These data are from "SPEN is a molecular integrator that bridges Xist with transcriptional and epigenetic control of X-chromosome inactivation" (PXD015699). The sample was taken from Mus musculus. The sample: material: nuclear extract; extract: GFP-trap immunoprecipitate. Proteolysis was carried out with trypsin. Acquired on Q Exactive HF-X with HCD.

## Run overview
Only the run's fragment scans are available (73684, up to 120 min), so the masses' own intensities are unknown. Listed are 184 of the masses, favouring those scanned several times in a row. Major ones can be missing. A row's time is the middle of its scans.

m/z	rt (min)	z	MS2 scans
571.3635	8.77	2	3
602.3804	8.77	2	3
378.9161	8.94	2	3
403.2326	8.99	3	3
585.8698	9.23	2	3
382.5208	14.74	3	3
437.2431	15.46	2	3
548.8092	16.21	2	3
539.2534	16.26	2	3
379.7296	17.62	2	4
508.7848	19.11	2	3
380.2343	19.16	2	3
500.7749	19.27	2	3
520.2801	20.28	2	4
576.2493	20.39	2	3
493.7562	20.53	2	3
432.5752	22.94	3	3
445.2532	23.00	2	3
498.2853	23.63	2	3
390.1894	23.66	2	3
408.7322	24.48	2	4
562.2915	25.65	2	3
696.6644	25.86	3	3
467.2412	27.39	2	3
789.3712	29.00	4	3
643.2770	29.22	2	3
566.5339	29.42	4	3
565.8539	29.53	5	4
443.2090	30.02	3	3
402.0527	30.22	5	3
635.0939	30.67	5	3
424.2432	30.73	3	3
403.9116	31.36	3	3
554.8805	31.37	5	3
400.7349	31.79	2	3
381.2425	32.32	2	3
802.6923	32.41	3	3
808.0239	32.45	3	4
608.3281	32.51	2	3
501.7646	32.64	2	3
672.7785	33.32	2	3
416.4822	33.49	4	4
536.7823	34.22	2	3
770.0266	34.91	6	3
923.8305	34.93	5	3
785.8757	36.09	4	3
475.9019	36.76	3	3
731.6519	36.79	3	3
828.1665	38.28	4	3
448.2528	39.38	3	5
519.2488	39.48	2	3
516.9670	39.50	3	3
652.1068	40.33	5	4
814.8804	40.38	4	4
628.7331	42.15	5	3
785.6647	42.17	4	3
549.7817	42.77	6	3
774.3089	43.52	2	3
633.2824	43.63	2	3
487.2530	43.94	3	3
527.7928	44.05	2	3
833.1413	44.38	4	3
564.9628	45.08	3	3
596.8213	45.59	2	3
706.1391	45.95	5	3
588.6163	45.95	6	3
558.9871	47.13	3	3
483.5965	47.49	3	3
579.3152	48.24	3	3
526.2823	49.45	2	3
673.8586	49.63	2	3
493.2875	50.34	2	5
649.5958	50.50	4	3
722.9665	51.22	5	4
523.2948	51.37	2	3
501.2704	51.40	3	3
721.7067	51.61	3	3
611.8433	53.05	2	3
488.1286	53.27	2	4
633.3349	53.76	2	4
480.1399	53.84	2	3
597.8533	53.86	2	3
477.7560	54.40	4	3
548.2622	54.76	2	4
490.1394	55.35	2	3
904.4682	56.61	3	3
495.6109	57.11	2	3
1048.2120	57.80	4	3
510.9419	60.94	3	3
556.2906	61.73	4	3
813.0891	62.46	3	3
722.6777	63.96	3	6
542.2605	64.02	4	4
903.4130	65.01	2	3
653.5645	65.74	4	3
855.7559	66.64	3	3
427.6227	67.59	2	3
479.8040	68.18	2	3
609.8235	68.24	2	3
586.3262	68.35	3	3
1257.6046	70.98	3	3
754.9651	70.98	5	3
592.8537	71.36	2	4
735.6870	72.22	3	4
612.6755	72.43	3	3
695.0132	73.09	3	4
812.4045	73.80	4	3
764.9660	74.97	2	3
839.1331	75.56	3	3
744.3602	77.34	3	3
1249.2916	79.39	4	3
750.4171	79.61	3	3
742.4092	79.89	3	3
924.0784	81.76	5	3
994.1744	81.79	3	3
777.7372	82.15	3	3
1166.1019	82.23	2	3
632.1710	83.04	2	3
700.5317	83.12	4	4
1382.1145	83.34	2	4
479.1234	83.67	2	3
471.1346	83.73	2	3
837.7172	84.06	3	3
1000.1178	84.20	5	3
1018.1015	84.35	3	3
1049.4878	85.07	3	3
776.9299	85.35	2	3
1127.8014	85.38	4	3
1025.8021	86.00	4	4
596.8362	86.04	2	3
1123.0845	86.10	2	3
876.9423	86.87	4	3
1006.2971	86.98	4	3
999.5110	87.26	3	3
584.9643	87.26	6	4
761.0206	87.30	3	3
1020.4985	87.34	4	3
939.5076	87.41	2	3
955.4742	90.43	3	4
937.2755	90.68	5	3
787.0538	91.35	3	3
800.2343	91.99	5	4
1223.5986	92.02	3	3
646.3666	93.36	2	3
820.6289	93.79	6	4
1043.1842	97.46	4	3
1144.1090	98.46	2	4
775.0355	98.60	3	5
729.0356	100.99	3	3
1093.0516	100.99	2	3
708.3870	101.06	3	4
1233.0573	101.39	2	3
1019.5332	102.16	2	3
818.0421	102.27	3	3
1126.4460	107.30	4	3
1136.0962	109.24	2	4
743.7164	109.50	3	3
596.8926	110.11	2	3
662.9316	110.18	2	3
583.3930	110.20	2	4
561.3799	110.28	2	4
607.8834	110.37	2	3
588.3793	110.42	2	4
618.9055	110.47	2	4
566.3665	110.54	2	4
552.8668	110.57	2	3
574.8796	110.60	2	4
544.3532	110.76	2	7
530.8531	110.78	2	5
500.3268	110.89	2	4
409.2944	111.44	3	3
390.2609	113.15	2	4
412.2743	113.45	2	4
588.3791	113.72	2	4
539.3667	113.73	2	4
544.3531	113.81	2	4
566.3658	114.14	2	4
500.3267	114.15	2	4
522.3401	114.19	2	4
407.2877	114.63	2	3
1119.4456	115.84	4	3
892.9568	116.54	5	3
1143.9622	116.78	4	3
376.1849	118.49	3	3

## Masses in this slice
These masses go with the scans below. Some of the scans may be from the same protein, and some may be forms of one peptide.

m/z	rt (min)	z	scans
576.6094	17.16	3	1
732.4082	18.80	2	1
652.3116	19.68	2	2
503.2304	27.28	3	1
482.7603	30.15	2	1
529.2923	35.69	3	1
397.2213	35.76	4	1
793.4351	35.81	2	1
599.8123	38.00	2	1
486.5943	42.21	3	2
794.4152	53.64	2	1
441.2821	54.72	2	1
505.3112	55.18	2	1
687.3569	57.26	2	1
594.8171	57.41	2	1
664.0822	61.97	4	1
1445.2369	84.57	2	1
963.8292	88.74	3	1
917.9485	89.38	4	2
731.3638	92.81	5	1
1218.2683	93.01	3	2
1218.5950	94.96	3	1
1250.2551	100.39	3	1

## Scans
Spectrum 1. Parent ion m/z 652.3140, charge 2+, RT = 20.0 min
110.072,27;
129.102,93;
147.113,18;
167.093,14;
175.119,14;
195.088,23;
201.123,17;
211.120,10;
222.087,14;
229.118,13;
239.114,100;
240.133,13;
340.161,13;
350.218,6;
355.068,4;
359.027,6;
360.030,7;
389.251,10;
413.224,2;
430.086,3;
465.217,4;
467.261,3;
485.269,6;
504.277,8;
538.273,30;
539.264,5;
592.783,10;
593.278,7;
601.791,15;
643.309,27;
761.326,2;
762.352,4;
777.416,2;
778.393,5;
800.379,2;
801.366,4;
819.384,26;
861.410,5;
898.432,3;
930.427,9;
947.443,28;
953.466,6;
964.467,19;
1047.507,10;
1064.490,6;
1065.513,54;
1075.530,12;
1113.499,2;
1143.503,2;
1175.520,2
Peptide call: THTGERPFQCK, 99%
Protein: Sal-like protein 4 (Sall4, Q8BX22)
Matched peaks: 239.114 is b2, 129.102 is y1-H2O, 1065.513 is y9, 947.443 is y8-NH3, 110.072 is imm. H, 643.309 is p-H2O(2+), 964.467 is y8, 147.113 is y1, 601.791 is y10(2+), 340.161 is b3, 211.120 is a2, 592.783 is y10-H2O(2+), 1047.507 is y9-H2O, 593.278 is y10-NH3(2+), 762.352 is b7-NH3

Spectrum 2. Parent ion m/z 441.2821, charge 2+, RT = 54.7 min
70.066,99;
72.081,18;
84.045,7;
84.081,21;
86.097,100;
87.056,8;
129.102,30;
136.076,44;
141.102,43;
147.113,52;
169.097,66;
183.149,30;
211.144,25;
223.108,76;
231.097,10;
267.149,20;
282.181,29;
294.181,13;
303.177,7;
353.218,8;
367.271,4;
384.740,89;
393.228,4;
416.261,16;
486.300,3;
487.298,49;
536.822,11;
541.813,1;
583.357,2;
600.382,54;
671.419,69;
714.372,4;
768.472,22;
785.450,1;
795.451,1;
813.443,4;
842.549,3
Peptide call: LPALALQR, 99%
Protein: Sal-like protein 4 (Sall4, Q8BX22)
Matched peaks: 86.097 is imm. L/I, 70.066 is imm. P, 384.740 is y7(2+), 671.419 is y6, 169.097 is internal PA, 600.382 is y5, 487.298 is y4, 141.102 is internal PA-CO, 183.149 is a2, 282.181 is b3, 211.144 is b2, 768.472 is y7, 416.261 is y3, 353.218 is internal PALA, 303.177 is y2, 84.045 is imm. Q-NH3, 583.357 is y5-NH3

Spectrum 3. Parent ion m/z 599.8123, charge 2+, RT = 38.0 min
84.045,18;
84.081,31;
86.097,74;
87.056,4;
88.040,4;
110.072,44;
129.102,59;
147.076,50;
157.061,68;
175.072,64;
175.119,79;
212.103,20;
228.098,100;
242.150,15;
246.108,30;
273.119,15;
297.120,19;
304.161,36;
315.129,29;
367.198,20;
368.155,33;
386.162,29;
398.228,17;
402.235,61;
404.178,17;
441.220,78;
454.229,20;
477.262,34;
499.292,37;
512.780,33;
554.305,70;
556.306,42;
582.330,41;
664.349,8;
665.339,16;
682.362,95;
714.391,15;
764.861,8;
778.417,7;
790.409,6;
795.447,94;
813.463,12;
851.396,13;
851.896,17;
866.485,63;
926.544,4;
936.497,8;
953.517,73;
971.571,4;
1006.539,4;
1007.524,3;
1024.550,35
Peptide call: SSASALQIHER, 99%
Protein: Sal-like protein 4 (Sall4, Q8BX22) (or a close relative)
Matched peaks: 228.098 is b3-H2O, 682.362 is y5, 795.447 is y6, 175.119 is y1, 441.220 is y3, 86.097 is imm. L/I, 953.517 is y8, 554.305 is y4, 157.061 is b2-H2O, 175.072 is b2, 866.485 is y7, 147.076 is a2, 110.072 is imm. H, 304.161 is y2, 1024.550 is y9, 477.262 is y8(2+), 512.780 is y9(2+), 246.108 is b3, 315.129 is b4-H2O, 84.045 is imm. E-H2O, 398.228 is y6(2+), 404.178 is b5, 665.339 is y5-NH3, 242.150 is internal LQ, 664.349 is y5-H2O, 936.497 is y8-NH3, 778.417 is y6-NH3, 1006.539 is y9-H2O, 1007.524 is y9-NH3

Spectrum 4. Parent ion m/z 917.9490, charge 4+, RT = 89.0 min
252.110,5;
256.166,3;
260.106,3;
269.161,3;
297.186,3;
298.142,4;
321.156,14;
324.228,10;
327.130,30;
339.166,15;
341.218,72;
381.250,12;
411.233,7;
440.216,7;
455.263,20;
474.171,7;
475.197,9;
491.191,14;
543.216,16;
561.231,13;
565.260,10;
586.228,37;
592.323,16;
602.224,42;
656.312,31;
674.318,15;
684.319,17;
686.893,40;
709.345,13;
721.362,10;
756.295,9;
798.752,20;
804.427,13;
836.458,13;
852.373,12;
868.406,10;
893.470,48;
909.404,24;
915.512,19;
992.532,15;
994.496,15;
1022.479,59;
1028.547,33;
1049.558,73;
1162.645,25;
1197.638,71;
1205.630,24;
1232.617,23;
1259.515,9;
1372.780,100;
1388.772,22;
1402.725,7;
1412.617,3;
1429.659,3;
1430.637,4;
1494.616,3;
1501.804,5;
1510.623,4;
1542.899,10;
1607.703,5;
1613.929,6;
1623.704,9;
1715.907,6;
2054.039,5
Peptide call: DLMGGSLPNDM[+15.9949]QPGPSPESEAGLPLLGVGMIHNPPK, 90%
Protein: Sal-like protein 4 (Sall4, Q8BX22)
Matched peaks: 1372.780 is y13, 1049.558 is y10, 341.218 is y3, 1197.638 is y24(2+), 893.470 is y8, 602.224 is internal PNDM[+15.9949]Q, 686.893 is y13(2+), 1028.547 is y20(2+), 656.312 is b7-H2O, 327.130 is internal PND, 1162.645 is y11, 798.752 is y24(3+), 455.263 is y4, 915.512 is y18(2+), 592.323 is y5, 543.216 is b6-H2O, 339.166 is internal PGPS, 992.532 is y9, 674.318 is b7, 836.458 is y7, 561.231 is b6, 381.250 is internal GLPL, 324.228 is internal LPL, 1542.899 is y15, 565.260 is internal PGPSPE, 440.216 is internal LPND, 1613.929 is y16, 252.110 is internal HN

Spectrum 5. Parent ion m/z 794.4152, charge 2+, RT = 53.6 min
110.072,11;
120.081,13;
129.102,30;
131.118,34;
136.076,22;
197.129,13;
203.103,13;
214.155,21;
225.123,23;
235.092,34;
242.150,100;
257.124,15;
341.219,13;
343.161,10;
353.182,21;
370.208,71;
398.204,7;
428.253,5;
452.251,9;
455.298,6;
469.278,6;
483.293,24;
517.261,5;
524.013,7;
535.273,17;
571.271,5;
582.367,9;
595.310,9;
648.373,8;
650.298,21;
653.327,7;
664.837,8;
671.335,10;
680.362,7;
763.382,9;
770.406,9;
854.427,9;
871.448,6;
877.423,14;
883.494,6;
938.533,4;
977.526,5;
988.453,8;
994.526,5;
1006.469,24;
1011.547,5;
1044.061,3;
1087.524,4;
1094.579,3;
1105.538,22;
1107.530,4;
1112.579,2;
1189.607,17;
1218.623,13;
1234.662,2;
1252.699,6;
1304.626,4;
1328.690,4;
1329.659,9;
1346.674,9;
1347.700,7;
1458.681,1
Peptide call: LQQLVENIDKATTD, 99%
Protein: Sal-like protein 4 (Sall4, Q8BX22)
Matched peaks: 242.150 is b2, 370.208 is b3, 235.092 is y2, 1006.469 is y9, 483.293 is b4, 225.123 is b2-NH3, 1105.538 is y10, 650.298 is y6, 353.182 is b3-NH3, 214.155 is a2, 535.273 is y5, 257.124 is internal QQ, 877.423 is y8, 341.219 is internal QLV, 203.103 is internal TT, 1218.623 is y11, 343.161 is internal VEN, 1329.659 is y12-NH3, 1346.674 is y12, 582.367 is b5, 763.382 is y7, 988.453 is y9-H2O, 664.837 is y12-H2O(2+), 455.298 is a4, 469.278 is internal QQLV, 1252.699 is b11, 428.253 is internal IDKA, 517.261 is y5-H2O, 1087.524 is y10-H2O, 938.533 is b8

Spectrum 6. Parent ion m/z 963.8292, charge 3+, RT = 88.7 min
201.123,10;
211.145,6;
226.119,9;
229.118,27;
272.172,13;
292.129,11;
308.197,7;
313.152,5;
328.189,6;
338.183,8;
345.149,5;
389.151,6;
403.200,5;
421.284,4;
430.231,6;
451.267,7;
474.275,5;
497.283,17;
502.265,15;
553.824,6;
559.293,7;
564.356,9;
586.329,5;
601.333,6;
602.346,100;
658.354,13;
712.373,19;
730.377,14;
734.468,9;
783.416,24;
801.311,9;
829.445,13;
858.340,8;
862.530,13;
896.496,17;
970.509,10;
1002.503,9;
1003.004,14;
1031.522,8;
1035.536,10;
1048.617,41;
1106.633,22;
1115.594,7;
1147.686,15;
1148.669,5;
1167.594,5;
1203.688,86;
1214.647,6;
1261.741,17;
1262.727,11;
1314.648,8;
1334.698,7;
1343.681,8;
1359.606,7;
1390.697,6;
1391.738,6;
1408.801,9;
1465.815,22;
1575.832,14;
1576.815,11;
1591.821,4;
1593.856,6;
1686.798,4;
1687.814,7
Peptide call: VEVPGTFVGPPSM[+15.9949]PSGMPPLLASQPQPR, 98%
Protein: Sal-like protein 4 (Sall4, Q8BX22)
Matched peaks: 602.346 is y11(2+), 1203.688 is y11, 229.118 is b2, 783.416 is y7, 1106.633 is y10, 712.373 is y6, 896.496 is y8, 497.283 is y4, 502.265 is internal PGTFV, 1575.832 is y15, 730.377 is b7, 1003.004 is y19(2+) 13C, 272.172 is y2, 829.445 is b8, 970.509 is y19-CH4SO(2+), 201.123 is a2, 1002.503 is y19(2+), 226.119 is internal QP, 1314.648 is b13, 308.197 is internal PPL, 1687.814 is b17 13C, 211.145 is internal PL, 328.189 is b3, 553.824 is y10(2+), 389.151 is internal M[+15.9949]PSG, 1391.738 is y13, 313.152 is internal SQP, 403.200 is internal PGTF, 421.284 is internal PPLL, 1686.798 is b17

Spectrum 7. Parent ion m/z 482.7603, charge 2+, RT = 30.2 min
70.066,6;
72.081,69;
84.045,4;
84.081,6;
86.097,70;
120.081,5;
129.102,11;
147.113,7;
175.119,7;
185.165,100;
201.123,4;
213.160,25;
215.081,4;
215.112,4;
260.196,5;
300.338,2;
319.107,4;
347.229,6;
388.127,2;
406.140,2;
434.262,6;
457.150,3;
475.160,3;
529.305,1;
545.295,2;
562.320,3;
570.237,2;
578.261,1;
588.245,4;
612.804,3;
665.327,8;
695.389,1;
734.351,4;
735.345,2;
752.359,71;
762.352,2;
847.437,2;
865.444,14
Peptide call: VLSCQSSLK, 99%
Protein: Sal-like protein 4 (Sall4, Q8BX22)
Matched peaks: 185.165 is a2, 752.359 is y7, 86.097 is imm. L/I, 72.081 is imm. V, 213.160 is b2, 865.444 is y8, 129.102 is y1-H2O, 665.327 is y6, 147.113 is y1, 347.229 is y3, 434.262 is y4, 84.081 is imm. K-NH3, 260.196 is y2, 319.107 is internal SCQ, 84.045 is imm. Q-NH3, 734.351 is y7-H2O, 201.123 is internal LS, 562.320 is y5, 545.295 is y5-NH3, 406.140 is internal SCQS, 847.437 is y8-H2O

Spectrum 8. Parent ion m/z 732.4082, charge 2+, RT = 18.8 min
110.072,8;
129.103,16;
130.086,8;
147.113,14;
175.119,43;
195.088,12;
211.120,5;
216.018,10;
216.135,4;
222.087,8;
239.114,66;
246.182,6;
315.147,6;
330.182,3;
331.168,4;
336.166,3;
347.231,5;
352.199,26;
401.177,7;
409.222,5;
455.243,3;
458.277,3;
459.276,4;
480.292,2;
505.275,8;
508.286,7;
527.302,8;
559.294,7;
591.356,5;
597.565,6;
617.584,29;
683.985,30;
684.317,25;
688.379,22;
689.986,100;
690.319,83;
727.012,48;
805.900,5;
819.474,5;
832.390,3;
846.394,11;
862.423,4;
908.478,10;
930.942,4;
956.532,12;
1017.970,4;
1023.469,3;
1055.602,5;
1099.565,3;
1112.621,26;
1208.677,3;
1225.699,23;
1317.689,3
Peptide call: THLGVHRTNTTVK, 99%
Protein: Sal-like protein 4 (Sall4, Q8BX22)
Matched peaks: 239.114 is b2, 1112.621 is y10, 352.199 is b3, 1225.699 is y11, 129.103 is y1-H2O, 147.113 is y1, 956.532 is y8, 110.072 is imm. H, 130.086 is y1-NH3, 559.294 is b10(2+), 508.286 is b5, 246.182 is y2, 409.222 is b4, 819.474 is y7, 211.120 is a2, 347.231 is y3, 1055.602 is y9, 1208.677 is y11-NH3, 1317.689 is b12, 1099.565 is b10-H2O, 480.292 is a5

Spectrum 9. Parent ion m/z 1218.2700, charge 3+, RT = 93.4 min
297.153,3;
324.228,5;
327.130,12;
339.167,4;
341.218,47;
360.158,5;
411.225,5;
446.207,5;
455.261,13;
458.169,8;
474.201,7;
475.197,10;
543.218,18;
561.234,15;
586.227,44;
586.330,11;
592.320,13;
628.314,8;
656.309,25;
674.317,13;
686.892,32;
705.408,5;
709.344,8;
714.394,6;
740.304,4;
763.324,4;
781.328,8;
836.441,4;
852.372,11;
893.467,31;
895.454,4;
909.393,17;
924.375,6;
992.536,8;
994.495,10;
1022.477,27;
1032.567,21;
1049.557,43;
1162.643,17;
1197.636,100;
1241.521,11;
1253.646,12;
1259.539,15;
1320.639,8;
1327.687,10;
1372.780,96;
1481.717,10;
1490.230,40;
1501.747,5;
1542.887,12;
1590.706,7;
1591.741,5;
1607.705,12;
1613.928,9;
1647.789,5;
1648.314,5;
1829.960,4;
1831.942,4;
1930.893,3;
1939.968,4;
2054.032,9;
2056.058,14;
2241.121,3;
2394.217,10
Against scan 4, the neutral mass is about 15.98 Da lighter. Shared peaks include that scan's y9, y10, y11, y13, y13(2+), y15, y16 and y24(2+).
Peptide call: DLMGGSLPNDMQPGPSPESEAGLPLLGVGMIHNPPK, 99%
Protein: Sal-like protein 4 (Sall4, Q8BX22)
Matched peaks: 1197.636 is y24(2+), 1372.780 is y13, 341.218 is y3, 586.227 is internal PNDMQ, 1049.557 is y10, 1490.230 is y29(2+), 686.892 is y13(2+), 893.467 is y8, 656.309 is b7-H2O, 543.218 is b6-H2O, 1162.643 is y11, 561.234 is b6, 1259.539 is b12, 592.320 is y5, 455.261 is y4, 674.317 is b7, 327.130 is internal PND, 1542.887 is y15, 1241.521 is b12-H2O, 1481.717 is y29-NH3(2+), 2394.217 is y24, 1613.928 is y16, 992.536 is y9, 458.169 is internal PNDM, 474.201 is b5, 324.228 is internal LPL, 705.408 is y6, 1647.789 is b33-H2O(2+), 360.158 is b3, 446.207 is a5, 836.441 is y7, 339.167 is internal PGPS

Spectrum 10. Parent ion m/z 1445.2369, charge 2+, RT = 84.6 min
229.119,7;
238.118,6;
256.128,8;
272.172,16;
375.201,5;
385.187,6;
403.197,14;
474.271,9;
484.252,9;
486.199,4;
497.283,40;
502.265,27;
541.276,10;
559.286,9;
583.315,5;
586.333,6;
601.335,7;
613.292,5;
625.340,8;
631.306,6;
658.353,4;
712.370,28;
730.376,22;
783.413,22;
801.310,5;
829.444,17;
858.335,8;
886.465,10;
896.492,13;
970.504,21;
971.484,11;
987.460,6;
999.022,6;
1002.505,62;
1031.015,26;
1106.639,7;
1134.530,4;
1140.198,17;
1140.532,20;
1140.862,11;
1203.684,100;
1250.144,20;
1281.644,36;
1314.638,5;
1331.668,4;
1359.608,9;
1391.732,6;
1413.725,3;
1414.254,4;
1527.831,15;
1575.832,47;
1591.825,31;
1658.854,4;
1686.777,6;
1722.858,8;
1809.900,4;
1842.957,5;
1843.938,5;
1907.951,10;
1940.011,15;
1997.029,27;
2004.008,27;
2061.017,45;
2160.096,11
Same neutral mass as scan 6, at another charge, but 4 min earlier. The peaks in common include that scan's y6, y7, y8, y10, y11, y13, y15 and y19(2+).
Peptide call: VEVPGTFVGPPSM[+15.9949]PSGMPPLLASQPQPR, 99%
Protein: Sal-like protein 4 (Sall4, Q8BX22)
Matched peaks: 1203.684 is y11, 1002.505 is y19(2+), 1575.832 is y15, 2061.017 is y20, 497.283 is y4, 1281.644 is y25(2+), 712.370 is y6, 2004.008 is y19, 1997.029 is y20-CH4SO, 502.265 is internal PGTFV, 1031.015 is y20(2+), 730.376 is b7, 783.413 is y7, 970.504 is y19-CH4SO(2+), 829.444 is b8, 272.172 is y2, 1940.011 is y19-CH4SO, 403.197 is internal PGTF, 896.492 is y8, 2160.096 is y21, 886.465 is b9, 559.286 is internal PGTFVG, 256.128 is internal PGT, 1722.858 is y16, 625.340 is y5, 229.119 is b2, 1106.639 is y10, 1391.732 is y13, 999.022 is y20-CH4SO(2+), 238.118 is internal PGT-H2O, 1686.777 is b17, 583.315 is b6, 1314.638 is b13, 1842.957 is y18-CH4SO, 1809.900 is y17

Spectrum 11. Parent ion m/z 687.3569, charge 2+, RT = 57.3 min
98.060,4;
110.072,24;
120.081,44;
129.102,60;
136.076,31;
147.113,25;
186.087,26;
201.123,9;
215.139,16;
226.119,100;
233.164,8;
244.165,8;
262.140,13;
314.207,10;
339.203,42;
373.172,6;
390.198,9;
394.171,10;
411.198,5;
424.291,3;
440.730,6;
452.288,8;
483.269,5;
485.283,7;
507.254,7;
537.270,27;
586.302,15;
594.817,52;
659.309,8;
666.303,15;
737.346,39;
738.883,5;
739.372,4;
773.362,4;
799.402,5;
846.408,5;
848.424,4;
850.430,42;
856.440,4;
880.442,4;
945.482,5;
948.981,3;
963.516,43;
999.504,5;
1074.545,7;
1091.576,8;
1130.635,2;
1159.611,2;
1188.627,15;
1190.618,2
Peptide call: ANPQLLAEFQDK, 99%
Protein: Sal-like protein 4 (Sall4, Q8BX22)
Matched peaks: 226.119 is internal PQ, 129.102 is y1-H2O, 594.817 is y10(2+), 120.081 is imm. F, 963.516 is y8, 850.430 is y7, 339.203 is internal PQL, 737.346 is y6, 537.270 is y4, 186.087 is b2, 147.113 is y1, 666.303 is y5, 586.302 is y10-NH3(2+), 1188.627 is y10, 262.140 is y2, 394.171 is b4-NH3, 390.198 is y3, 1091.576 is y9, 452.288 is internal PQLL, 1074.545 is y9-NH3, 507.254 is b5-NH3, 373.172 is y3-NH3, 411.198 is b4

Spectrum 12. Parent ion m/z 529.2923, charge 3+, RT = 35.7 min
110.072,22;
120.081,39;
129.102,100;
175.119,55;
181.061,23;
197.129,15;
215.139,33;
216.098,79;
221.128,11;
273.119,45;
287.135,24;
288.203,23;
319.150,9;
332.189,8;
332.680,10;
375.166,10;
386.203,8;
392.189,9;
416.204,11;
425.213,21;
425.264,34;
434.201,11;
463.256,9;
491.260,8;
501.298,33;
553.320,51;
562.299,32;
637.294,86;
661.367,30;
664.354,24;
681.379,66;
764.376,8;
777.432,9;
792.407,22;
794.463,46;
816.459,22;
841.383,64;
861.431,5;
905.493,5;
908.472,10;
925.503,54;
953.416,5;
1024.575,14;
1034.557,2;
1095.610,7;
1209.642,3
Peptide call: KFTNAVMLQQHIR, 99%
Protein: Sal-like protein 4 (Sall4, Q8BX22)
Matched peaks: 681.379 is y5, 175.119 is y1, 925.503 is y7, 553.320 is y4, 794.463 is y6, 120.081 is imm. F, 425.264 is y3, 562.299 is b5, 661.367 is b6, 287.135 is internal TNA, 664.354 is y5-NH3, 288.203 is y2, 792.407 is b7, 110.072 is imm. H, 1024.575 is y8, 434.201 is internal FTNA, 908.472 is y7-NH3, 332.680 is y5-NH3(2+), 463.256 is y7(2+), 777.432 is y6-NH3, 491.260 is b4, 386.203 is internal TNAV, 1095.610 is y9, 905.493 is b8, 1209.642 is y10
Apparently also in the isolation window: SQGFPDSYR (2+), giving 216.098 is b2, 273.119 is b3, 425.213 is y3, 637.294 is y5, 841.383 is y7

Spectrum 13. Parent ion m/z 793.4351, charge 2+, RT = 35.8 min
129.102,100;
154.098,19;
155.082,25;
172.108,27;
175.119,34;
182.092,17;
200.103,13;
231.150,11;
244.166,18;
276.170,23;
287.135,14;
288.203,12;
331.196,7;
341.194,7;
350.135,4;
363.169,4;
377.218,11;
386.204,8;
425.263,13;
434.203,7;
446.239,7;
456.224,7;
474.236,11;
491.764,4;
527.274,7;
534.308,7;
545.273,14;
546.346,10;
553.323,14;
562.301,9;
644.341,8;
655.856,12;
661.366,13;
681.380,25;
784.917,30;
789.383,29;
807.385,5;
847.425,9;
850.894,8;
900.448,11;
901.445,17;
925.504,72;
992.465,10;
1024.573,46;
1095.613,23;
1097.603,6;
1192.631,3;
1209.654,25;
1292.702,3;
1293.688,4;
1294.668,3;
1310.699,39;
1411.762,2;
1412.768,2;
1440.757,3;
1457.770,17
The same neutral mass as scan 12, at another charge and at about the same time. Shared peaks include scan 12's y2, y3, y4, y5, y7, y8, y9 and y10.
Peptide call: KFTNAVMLQQHIR, 99%
Protein: Sal-like protein 4 (Sall4, Q8BX22)
Matched peaks: 925.504 is y7, 1024.573 is y8, 1310.699 is y11, 175.119 is y1, 784.917 is p-NH3(2+), 681.380 is y5, 1209.654 is y10, 276.170 is b2, 1095.613 is y9, 1457.770 is y12, 553.323 is y4, 287.135 is internal TNA, 545.273 is b5-NH3, 425.263 is y3, 661.366 is b6, 655.856 is y11(2+), 288.203 is y2, 474.236 is b4-NH3, 377.218 is b3, 562.301 is b5, 644.341 is b6-NH3, 386.204 is internal TNAV, 434.203 is internal FTNA, 534.308 is a5, 363.169 is internal FTN, 1293.688 is y11-NH3, 1192.631 is y10-NH3, 1440.757 is y12-NH3, 1292.702 is y11-H2O, 1412.768 is b12 13C, 1411.762 is b12

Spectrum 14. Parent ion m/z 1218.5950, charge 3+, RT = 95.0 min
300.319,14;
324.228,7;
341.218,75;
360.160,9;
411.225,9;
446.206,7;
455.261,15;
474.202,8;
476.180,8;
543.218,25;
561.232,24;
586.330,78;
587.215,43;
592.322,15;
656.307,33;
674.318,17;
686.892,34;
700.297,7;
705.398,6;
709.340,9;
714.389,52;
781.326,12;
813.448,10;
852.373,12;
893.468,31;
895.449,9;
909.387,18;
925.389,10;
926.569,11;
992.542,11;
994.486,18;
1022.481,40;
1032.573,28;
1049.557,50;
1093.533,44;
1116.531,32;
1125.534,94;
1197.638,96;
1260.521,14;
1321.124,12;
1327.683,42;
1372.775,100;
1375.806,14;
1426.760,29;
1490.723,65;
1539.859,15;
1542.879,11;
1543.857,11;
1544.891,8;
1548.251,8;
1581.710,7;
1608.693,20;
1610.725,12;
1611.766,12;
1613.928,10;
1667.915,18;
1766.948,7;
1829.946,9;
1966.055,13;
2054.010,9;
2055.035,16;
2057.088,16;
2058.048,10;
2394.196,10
Peptide call: DLMGGSLPN[+0.9840]DMQPGPSPESEAGLPLLGVGMIHNPPK, 45% or DLMGGSLPNDMQ[+0.9840]PGPSPESEAGLPLLGVGMIHNPPK, 45%
Too few site-determining ions to place the modification firmly.
Protein: Sal-like protein 4 (Sall4, Q8BX22)
Matched peaks for the first candidate: 1372.775 is y13, 1197.638 is y24(2+), 341.218 is y3, 1490.723 is y29(2+), 1049.557 is y10, 587.215 is internal PN[+0.9840]DMQ, 686.892 is y13(2+), 656.307 is b7-H2O, 893.468 is y8, 543.218 is b6-H2O, 561.232 is b6, 674.318 is b7, 455.261 is y4, 592.322 is y5, 1260.521 is b12, 1542.879 is y15, 992.542 is y9, 1613.928 is y16, 360.160 is b3, 474.202 is b5, 324.228 is internal LPL, 446.206 is a5, 705.398 is y6

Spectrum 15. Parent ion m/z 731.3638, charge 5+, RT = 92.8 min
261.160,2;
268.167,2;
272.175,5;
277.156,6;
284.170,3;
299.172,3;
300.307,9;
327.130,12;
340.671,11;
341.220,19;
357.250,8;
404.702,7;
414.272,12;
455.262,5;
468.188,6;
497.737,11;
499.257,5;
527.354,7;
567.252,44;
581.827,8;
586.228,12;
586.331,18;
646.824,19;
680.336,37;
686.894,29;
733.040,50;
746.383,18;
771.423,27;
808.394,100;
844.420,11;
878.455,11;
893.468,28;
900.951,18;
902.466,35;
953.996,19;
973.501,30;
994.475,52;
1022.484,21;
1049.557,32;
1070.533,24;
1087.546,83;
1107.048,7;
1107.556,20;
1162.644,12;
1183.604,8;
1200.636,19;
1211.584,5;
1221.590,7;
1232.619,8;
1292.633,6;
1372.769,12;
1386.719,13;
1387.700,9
The same neutral mass as scan 9, at another charge. Shared peaks include that scan's y3, y4, y8, y10, y11, y13 and y13(2+).
Peptide call: DLMGGSLPNDMQPGPSPESEAGLPLLGVGMIHNPPK, 60%
Protein: Sal-like protein 4 (Sall4, Q8BX22), if the peptide is right
Matched peaks: 1049.557 is y10, 686.894 is y13(2+), 893.468 is y8, 341.220 is y3, 1372.769 is y13, 1162.644 is y11, 581.827 is y11(2+), 455.262 is y4

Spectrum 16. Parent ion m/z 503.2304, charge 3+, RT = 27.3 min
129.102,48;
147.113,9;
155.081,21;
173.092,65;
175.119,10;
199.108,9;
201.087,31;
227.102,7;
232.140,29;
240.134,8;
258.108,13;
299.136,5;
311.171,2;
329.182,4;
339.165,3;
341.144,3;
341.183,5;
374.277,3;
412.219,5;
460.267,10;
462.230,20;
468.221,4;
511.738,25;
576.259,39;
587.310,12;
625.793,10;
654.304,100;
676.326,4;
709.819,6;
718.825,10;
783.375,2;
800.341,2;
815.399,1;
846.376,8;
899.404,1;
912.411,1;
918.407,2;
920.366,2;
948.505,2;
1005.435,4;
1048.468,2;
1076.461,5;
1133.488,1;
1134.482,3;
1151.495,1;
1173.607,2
Peptide call: AEGVESCRVDTEGR, 99%
Protein: Sal-like protein 4 (Sall4, Q8BX22)
Matched peaks: 654.304 is y12(2+), 173.092 is a2, 576.259 is y10(2+), 201.087 is b2, 232.140 is y2, 511.738 is y9(2+), 462.230 is y4, 258.108 is b3, 718.825 is y13(2+), 175.119 is y1, 625.793 is y11(2+), 709.819 is y13-H2O(2+), 676.326 is y6, 468.221 is y8(2+), 1005.435 is y9-NH3, 339.165 is b4-H2O, 1134.482 is y10-NH3, 918.407 is y8-NH3, 815.399 is y7-NH3

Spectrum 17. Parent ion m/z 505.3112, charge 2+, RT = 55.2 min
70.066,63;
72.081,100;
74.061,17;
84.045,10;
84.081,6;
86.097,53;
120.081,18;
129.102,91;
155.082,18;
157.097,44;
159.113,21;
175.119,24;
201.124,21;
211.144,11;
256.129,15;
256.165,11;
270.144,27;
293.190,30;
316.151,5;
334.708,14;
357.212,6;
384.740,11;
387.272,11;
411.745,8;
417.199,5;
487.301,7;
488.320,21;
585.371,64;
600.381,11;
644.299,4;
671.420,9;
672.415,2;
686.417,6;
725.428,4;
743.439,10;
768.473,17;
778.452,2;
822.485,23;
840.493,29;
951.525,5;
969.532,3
Against scan 2, the neutral mass is about 128.06 Da heavier. Recurring here: that scan's y4, y5, y6, y7 and y7(2+).
Peptide call: GALPALALQR, 99%
Protein: Sal-like protein 4 (Sall4, Q8BX22)
Matched peaks: 70.066 is imm. P, 86.097 is imm. L/I, 175.119 is y1, 768.473 is y7, 600.381 is y5, 384.740 is y7(2+), 84.045 is imm. Q-NH3, 671.420 is y6, 487.301 is y4
Apparently also in the isolation window: GVVTSVEPGTPTVLR (3+), giving 157.097 is b2, 256.165 is b3, 357.212 is b4, 387.272 is y3, 488.320 is y4, 585.371 is y5, 686.417 is y6, 743.439 is y7, 840.493 is y8, 969.532 is y9

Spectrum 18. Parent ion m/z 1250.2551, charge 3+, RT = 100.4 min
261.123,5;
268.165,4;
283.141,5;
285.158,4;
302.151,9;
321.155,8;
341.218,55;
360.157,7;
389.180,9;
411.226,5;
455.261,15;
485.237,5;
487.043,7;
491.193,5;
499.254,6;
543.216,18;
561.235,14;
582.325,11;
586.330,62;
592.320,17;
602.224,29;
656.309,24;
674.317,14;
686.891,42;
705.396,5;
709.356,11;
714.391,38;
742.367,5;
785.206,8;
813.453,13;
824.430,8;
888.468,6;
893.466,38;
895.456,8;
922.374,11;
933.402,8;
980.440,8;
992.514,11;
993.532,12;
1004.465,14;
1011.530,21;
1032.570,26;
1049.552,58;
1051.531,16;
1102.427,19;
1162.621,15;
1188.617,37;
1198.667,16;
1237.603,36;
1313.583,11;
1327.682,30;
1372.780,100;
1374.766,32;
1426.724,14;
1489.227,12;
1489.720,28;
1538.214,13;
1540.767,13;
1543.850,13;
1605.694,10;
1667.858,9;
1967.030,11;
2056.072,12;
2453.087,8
Relative to scan 4, the neutral mass is about 79.98 Da heavier. Recurring here: that scan's b7, y3, y4, y5, y8, y10, y13 and y13(2+). Moved by the same mass, divided by the ion's charge: scan 4's y24(2+) to 1237.603.
Peptide call: DLMGGSLPNDM[+15.9949]QPGPS[+79.9663]PESEAGLPLLGVGMIHNPPK, 75% or DLMGGSLPNDM[+15.9949]QPGPSPES[+79.9663]EAGLPLLGVGMIHNPPK, 5%
Too few site-determining ions to place the modification firmly.
Protein: Sal-like protein 4 (Sall4, Q8BX22)
Matched peaks for the first candidate: 1372.780 is y13, 1049.552 is y10, 341.218 is y3, 686.891 is y13(2+), 893.466 is y8, 1188.617 is y24-H3PO4(2+), 1237.603 is y24(2+), 602.224 is internal PNDM[+15.9949]Q, 1489.720 is y29-H3PO4(2+) 13C, 656.309 is b7-H2O, 543.216 is b6-H2O, 592.320 is y5, 455.261 is y4, 561.235 is b6, 674.317 is b7, 1538.214 is y29(2+), 1489.227 is y29-H3PO4(2+), 2056.072 is y20, 302.151 is internal LMG, 360.157 is b3, 283.141 is internal QPG, 705.396 is y6, 268.165 is internal GLP

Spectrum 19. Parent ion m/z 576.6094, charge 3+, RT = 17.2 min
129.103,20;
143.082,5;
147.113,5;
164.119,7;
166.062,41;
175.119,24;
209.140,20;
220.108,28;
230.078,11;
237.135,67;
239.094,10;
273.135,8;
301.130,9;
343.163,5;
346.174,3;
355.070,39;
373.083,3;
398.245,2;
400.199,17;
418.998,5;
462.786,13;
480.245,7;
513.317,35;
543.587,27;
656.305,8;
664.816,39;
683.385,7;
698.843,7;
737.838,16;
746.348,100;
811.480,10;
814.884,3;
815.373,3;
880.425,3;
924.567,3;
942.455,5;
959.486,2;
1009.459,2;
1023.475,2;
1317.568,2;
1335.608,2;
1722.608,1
Peptide call: VHYMTHGANNNSARR, 90%
Protein: Sal-like protein 4 (Sall4, Q8BX22)
Matched peaks: 746.348 is y13(2+), 237.135 is b2, 664.816 is y12(2+), 543.587 is y14(3+), 175.119 is y1, 209.140 is a2, 400.199 is b3, 737.838 is y13-NH3(2+), 301.130 is internal HY, 656.305 is y12-NH3(2+), 273.135 is internal HY-CO, 480.245 is y9(2+), 942.455 is y9-NH3, 814.884 is y14(2+), 959.486 is y9

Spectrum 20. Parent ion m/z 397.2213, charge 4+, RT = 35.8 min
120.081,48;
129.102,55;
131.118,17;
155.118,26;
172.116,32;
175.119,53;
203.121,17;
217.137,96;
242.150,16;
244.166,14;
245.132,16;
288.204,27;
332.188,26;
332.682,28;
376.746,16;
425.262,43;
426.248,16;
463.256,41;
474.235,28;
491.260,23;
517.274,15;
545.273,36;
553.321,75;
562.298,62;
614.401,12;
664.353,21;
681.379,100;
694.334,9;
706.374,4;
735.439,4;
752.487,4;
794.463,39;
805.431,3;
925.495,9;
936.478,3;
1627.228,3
The same neutral mass as scan 13, at another charge and at about the same time. The peaks in common include scan 13's b5, y1, y2, y3, y4, y5 and y7.
Peptide call: KFTNAVMLQQHIR, 99%
Protein: Sal-like protein 4 (Sall4, Q8BX22)
Matched peaks: 681.379 is y5, 217.137 is internal ML-CO, 553.321 is y4, 562.298 is b5, 175.119 is y1, 120.081 is imm. F, 425.262 is y3, 463.256 is y7(2+), 794.463 is y6, 545.273 is b5-NH3, 332.682 is y5-NH3(2+), 474.235 is b4-NH3, 288.204 is y2, 491.260 is b4, 664.353 is y5-NH3, 245.132 is internal ML, 242.150 is internal LQ, 517.274 is b9(2+), 925.495 is y7, 706.374 is b12(2+)

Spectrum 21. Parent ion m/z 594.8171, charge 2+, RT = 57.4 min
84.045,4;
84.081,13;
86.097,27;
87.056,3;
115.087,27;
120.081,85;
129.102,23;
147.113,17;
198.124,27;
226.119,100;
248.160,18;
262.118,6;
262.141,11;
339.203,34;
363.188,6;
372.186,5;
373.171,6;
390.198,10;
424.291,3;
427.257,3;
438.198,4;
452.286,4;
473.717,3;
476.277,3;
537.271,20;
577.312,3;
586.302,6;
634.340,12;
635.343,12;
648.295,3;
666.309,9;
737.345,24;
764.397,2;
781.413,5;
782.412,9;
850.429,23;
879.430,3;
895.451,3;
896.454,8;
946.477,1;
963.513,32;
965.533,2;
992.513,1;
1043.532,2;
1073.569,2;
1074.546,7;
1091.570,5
Against scan 11, this peptide measures about 185.08 Da lighter. The peaks in common include scan 11's y2, y3, y4, y5, y6, y7, y8 and y9. Shifted by that mass: scan 11's b4 to 226.119 (b2 here).
Peptide call: PQLLAEFQDK, 99%
Protein: Sal-like protein 4 (Sall4, Q8BX22)
Matched peaks: 226.119 is b2, 120.081 is imm. F, 339.203 is b3, 963.513 is y8, 198.124 is a2, 86.097 is imm. L/I, 737.345 is y6, 129.102 is y1-H2O, 850.429 is y7, 537.271 is y4, 147.113 is y1, 84.081 is imm. K-NH3, 635.343 is b6-NH3, 262.141 is y2, 390.198 is y3, 782.412 is b7-NH3, 666.309 is y5, 1074.546 is y9-NH3, 373.171 is y3-NH3, 586.302 is p-NH3(2+), 1091.570 is y9, 372.186 is y3-H2O, 452.286 is b4, 84.045 is imm. E-H2O, 648.295 is y5-H2O, 424.291 is a4, 427.257 is internal LLAE, 1073.569 is y9-H2O

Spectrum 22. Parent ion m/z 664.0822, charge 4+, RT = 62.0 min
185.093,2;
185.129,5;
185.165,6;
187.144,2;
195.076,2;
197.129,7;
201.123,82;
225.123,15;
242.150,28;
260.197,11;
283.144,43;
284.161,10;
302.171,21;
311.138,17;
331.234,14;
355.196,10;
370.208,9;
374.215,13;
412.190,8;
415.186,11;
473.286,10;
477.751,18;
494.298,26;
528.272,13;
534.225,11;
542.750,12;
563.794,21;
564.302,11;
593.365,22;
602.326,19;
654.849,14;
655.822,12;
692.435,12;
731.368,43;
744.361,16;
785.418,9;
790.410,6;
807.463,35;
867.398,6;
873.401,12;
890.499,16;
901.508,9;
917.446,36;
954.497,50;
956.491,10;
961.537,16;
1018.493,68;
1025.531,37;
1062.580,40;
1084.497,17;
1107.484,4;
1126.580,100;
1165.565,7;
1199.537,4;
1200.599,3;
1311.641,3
Peptide call: LQQLVENIDKATTDPNECLICHR, 90%
Protein: Sal-like protein 4 (Sall4, Q8BX22)
Matched peaks: 242.150 is b2, 1084.497 is y9, 744.361 is y6, 225.123 is b2-NH3, 528.272 is y4, 873.401 is y7, 542.750 is y9(2+), 415.186 is y3, 370.208 is b3, 785.418 is b14(2+), 1199.537 is y10
Apparently also in the isolation window: TVTAM[+15.9949]DVVYALK (2+), giving 201.123 is b2, 260.197 is y2, 302.171 is b3, 331.234 is y3, 494.298 is y4, 593.365 is y5, 692.435 is y6, 807.463 is y7, 954.497 is y8, 1025.531 is y9, 1126.580 is y10

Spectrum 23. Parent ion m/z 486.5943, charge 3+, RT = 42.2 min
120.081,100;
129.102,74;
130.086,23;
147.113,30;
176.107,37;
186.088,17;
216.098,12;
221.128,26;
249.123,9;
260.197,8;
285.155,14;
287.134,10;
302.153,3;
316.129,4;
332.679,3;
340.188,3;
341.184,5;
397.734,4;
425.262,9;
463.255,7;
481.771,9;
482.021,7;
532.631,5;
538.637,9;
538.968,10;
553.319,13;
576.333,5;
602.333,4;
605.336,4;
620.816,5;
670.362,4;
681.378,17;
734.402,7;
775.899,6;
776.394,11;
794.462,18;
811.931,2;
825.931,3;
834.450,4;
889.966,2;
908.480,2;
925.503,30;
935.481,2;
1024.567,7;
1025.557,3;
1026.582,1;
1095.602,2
Compared with scan 12, this peptide measures about 128.09 Da lighter. Recurring here: that scan's y3, y4, y5, y6, y7, y7(2+), y8 and y9.
Peptide call: FTNAVMLQQHIR, 99%
Protein: Sal-like protein 4 (Sall4, Q8BX22)
Matched peaks: 120.081 is imm. F, 925.503 is y7, 221.128 is a2, 794.462 is y6, 681.378 is y5, 186.088 is internal NA, 285.155 is internal NAV, 553.319 is y4, 216.098 is internal TN, 287.134 is internal TNA, 425.262 is y3, 249.123 is b2, 1024.567 is y8, 463.255 is y7(2+), 397.734 is y6(2+), 605.336 is y10(2+), 332.679 is y5-NH3(2+), 302.153 is internal AVM, 1095.602 is y9, 908.480 is y7-NH3

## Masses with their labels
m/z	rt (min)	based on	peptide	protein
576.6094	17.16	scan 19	VHYMTHGANNNSARR	Sall4
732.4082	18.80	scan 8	THLGVHRTNTTVK	Sall4
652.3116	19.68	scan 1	THTGERPFQCK	Sall4
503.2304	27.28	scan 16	AEGVESCRVDTEGR	Sall4
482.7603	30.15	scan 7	VLSCQSSLK	Sall4
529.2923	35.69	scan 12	KFTNAVMLQQHIR	Sall4
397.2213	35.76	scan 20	KFTNAVMLQQHIR	Sall4
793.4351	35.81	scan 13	KFTNAVMLQQHIR	Sall4
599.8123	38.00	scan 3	SSASALQIHER	Sall4 (or a close relative)
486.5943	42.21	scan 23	FTNAVMLQQHIR	Sall4
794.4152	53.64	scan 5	LQQLVENIDKATTD	Sall4
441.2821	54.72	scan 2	LPALALQR	Sall4
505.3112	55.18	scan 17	GALPALALQR	Sall4
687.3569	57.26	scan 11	ANPQLLAEFQDK	Sall4
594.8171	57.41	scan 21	PQLLAEFQDK	Sall4
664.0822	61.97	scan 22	LQQLVENIDKATTDPNECLICHR	Sall4
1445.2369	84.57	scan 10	VEVPGTFVGPPSM[+15.9949]PSGMPPLLASQPQPR	Sall4
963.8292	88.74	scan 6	VEVPGTFVGPPSM[+15.9949]PSGMPPLLASQPQPR	Sall4
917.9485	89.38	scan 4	DLMGGSLPNDM[+15.9949]QPGPSPESEAGLPLLGVGMIHNPPK	Sall4
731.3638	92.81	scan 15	DLMGGSLPNDMQPGPSPESEAGLPLLGVGMIHNPPK (uncertain)	Sall4, if the peptide is right
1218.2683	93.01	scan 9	DLMGGSLPNDMQPGPSPESEAGLPLLGVGMIHNPPK	Sall4
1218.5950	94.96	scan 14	DLMGGSLPN[+0.9840]DMQPGPSPESEAGLPLLGVGMIHNPPK (site uncertain)	Sall4
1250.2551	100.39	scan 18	DLMGGSLPNDM[+15.9949]QPGPS[+79.9663]PESEAGLPLLGVGMIHNPPK (site uncertain)	Sall4

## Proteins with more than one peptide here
- Scans 1, 2, 3, 4, 5, 6, 7, 8, 9, 10, 11, 12, 13, 14, 16, 17, 18, 19, 20, 21, 22 and 23: 16 peptides of Sal-like protein 4 (Sall4, Q8BX22). These scans cover residues 442-453, 504-539, 558-589, 594-604, 618-630, 641-653, 743-752, 817-830, 847-874, 890-900 and 925-939 of its 1067 residues. 1 of the peptides could also come from a close relative. Scan 15 may belong here too.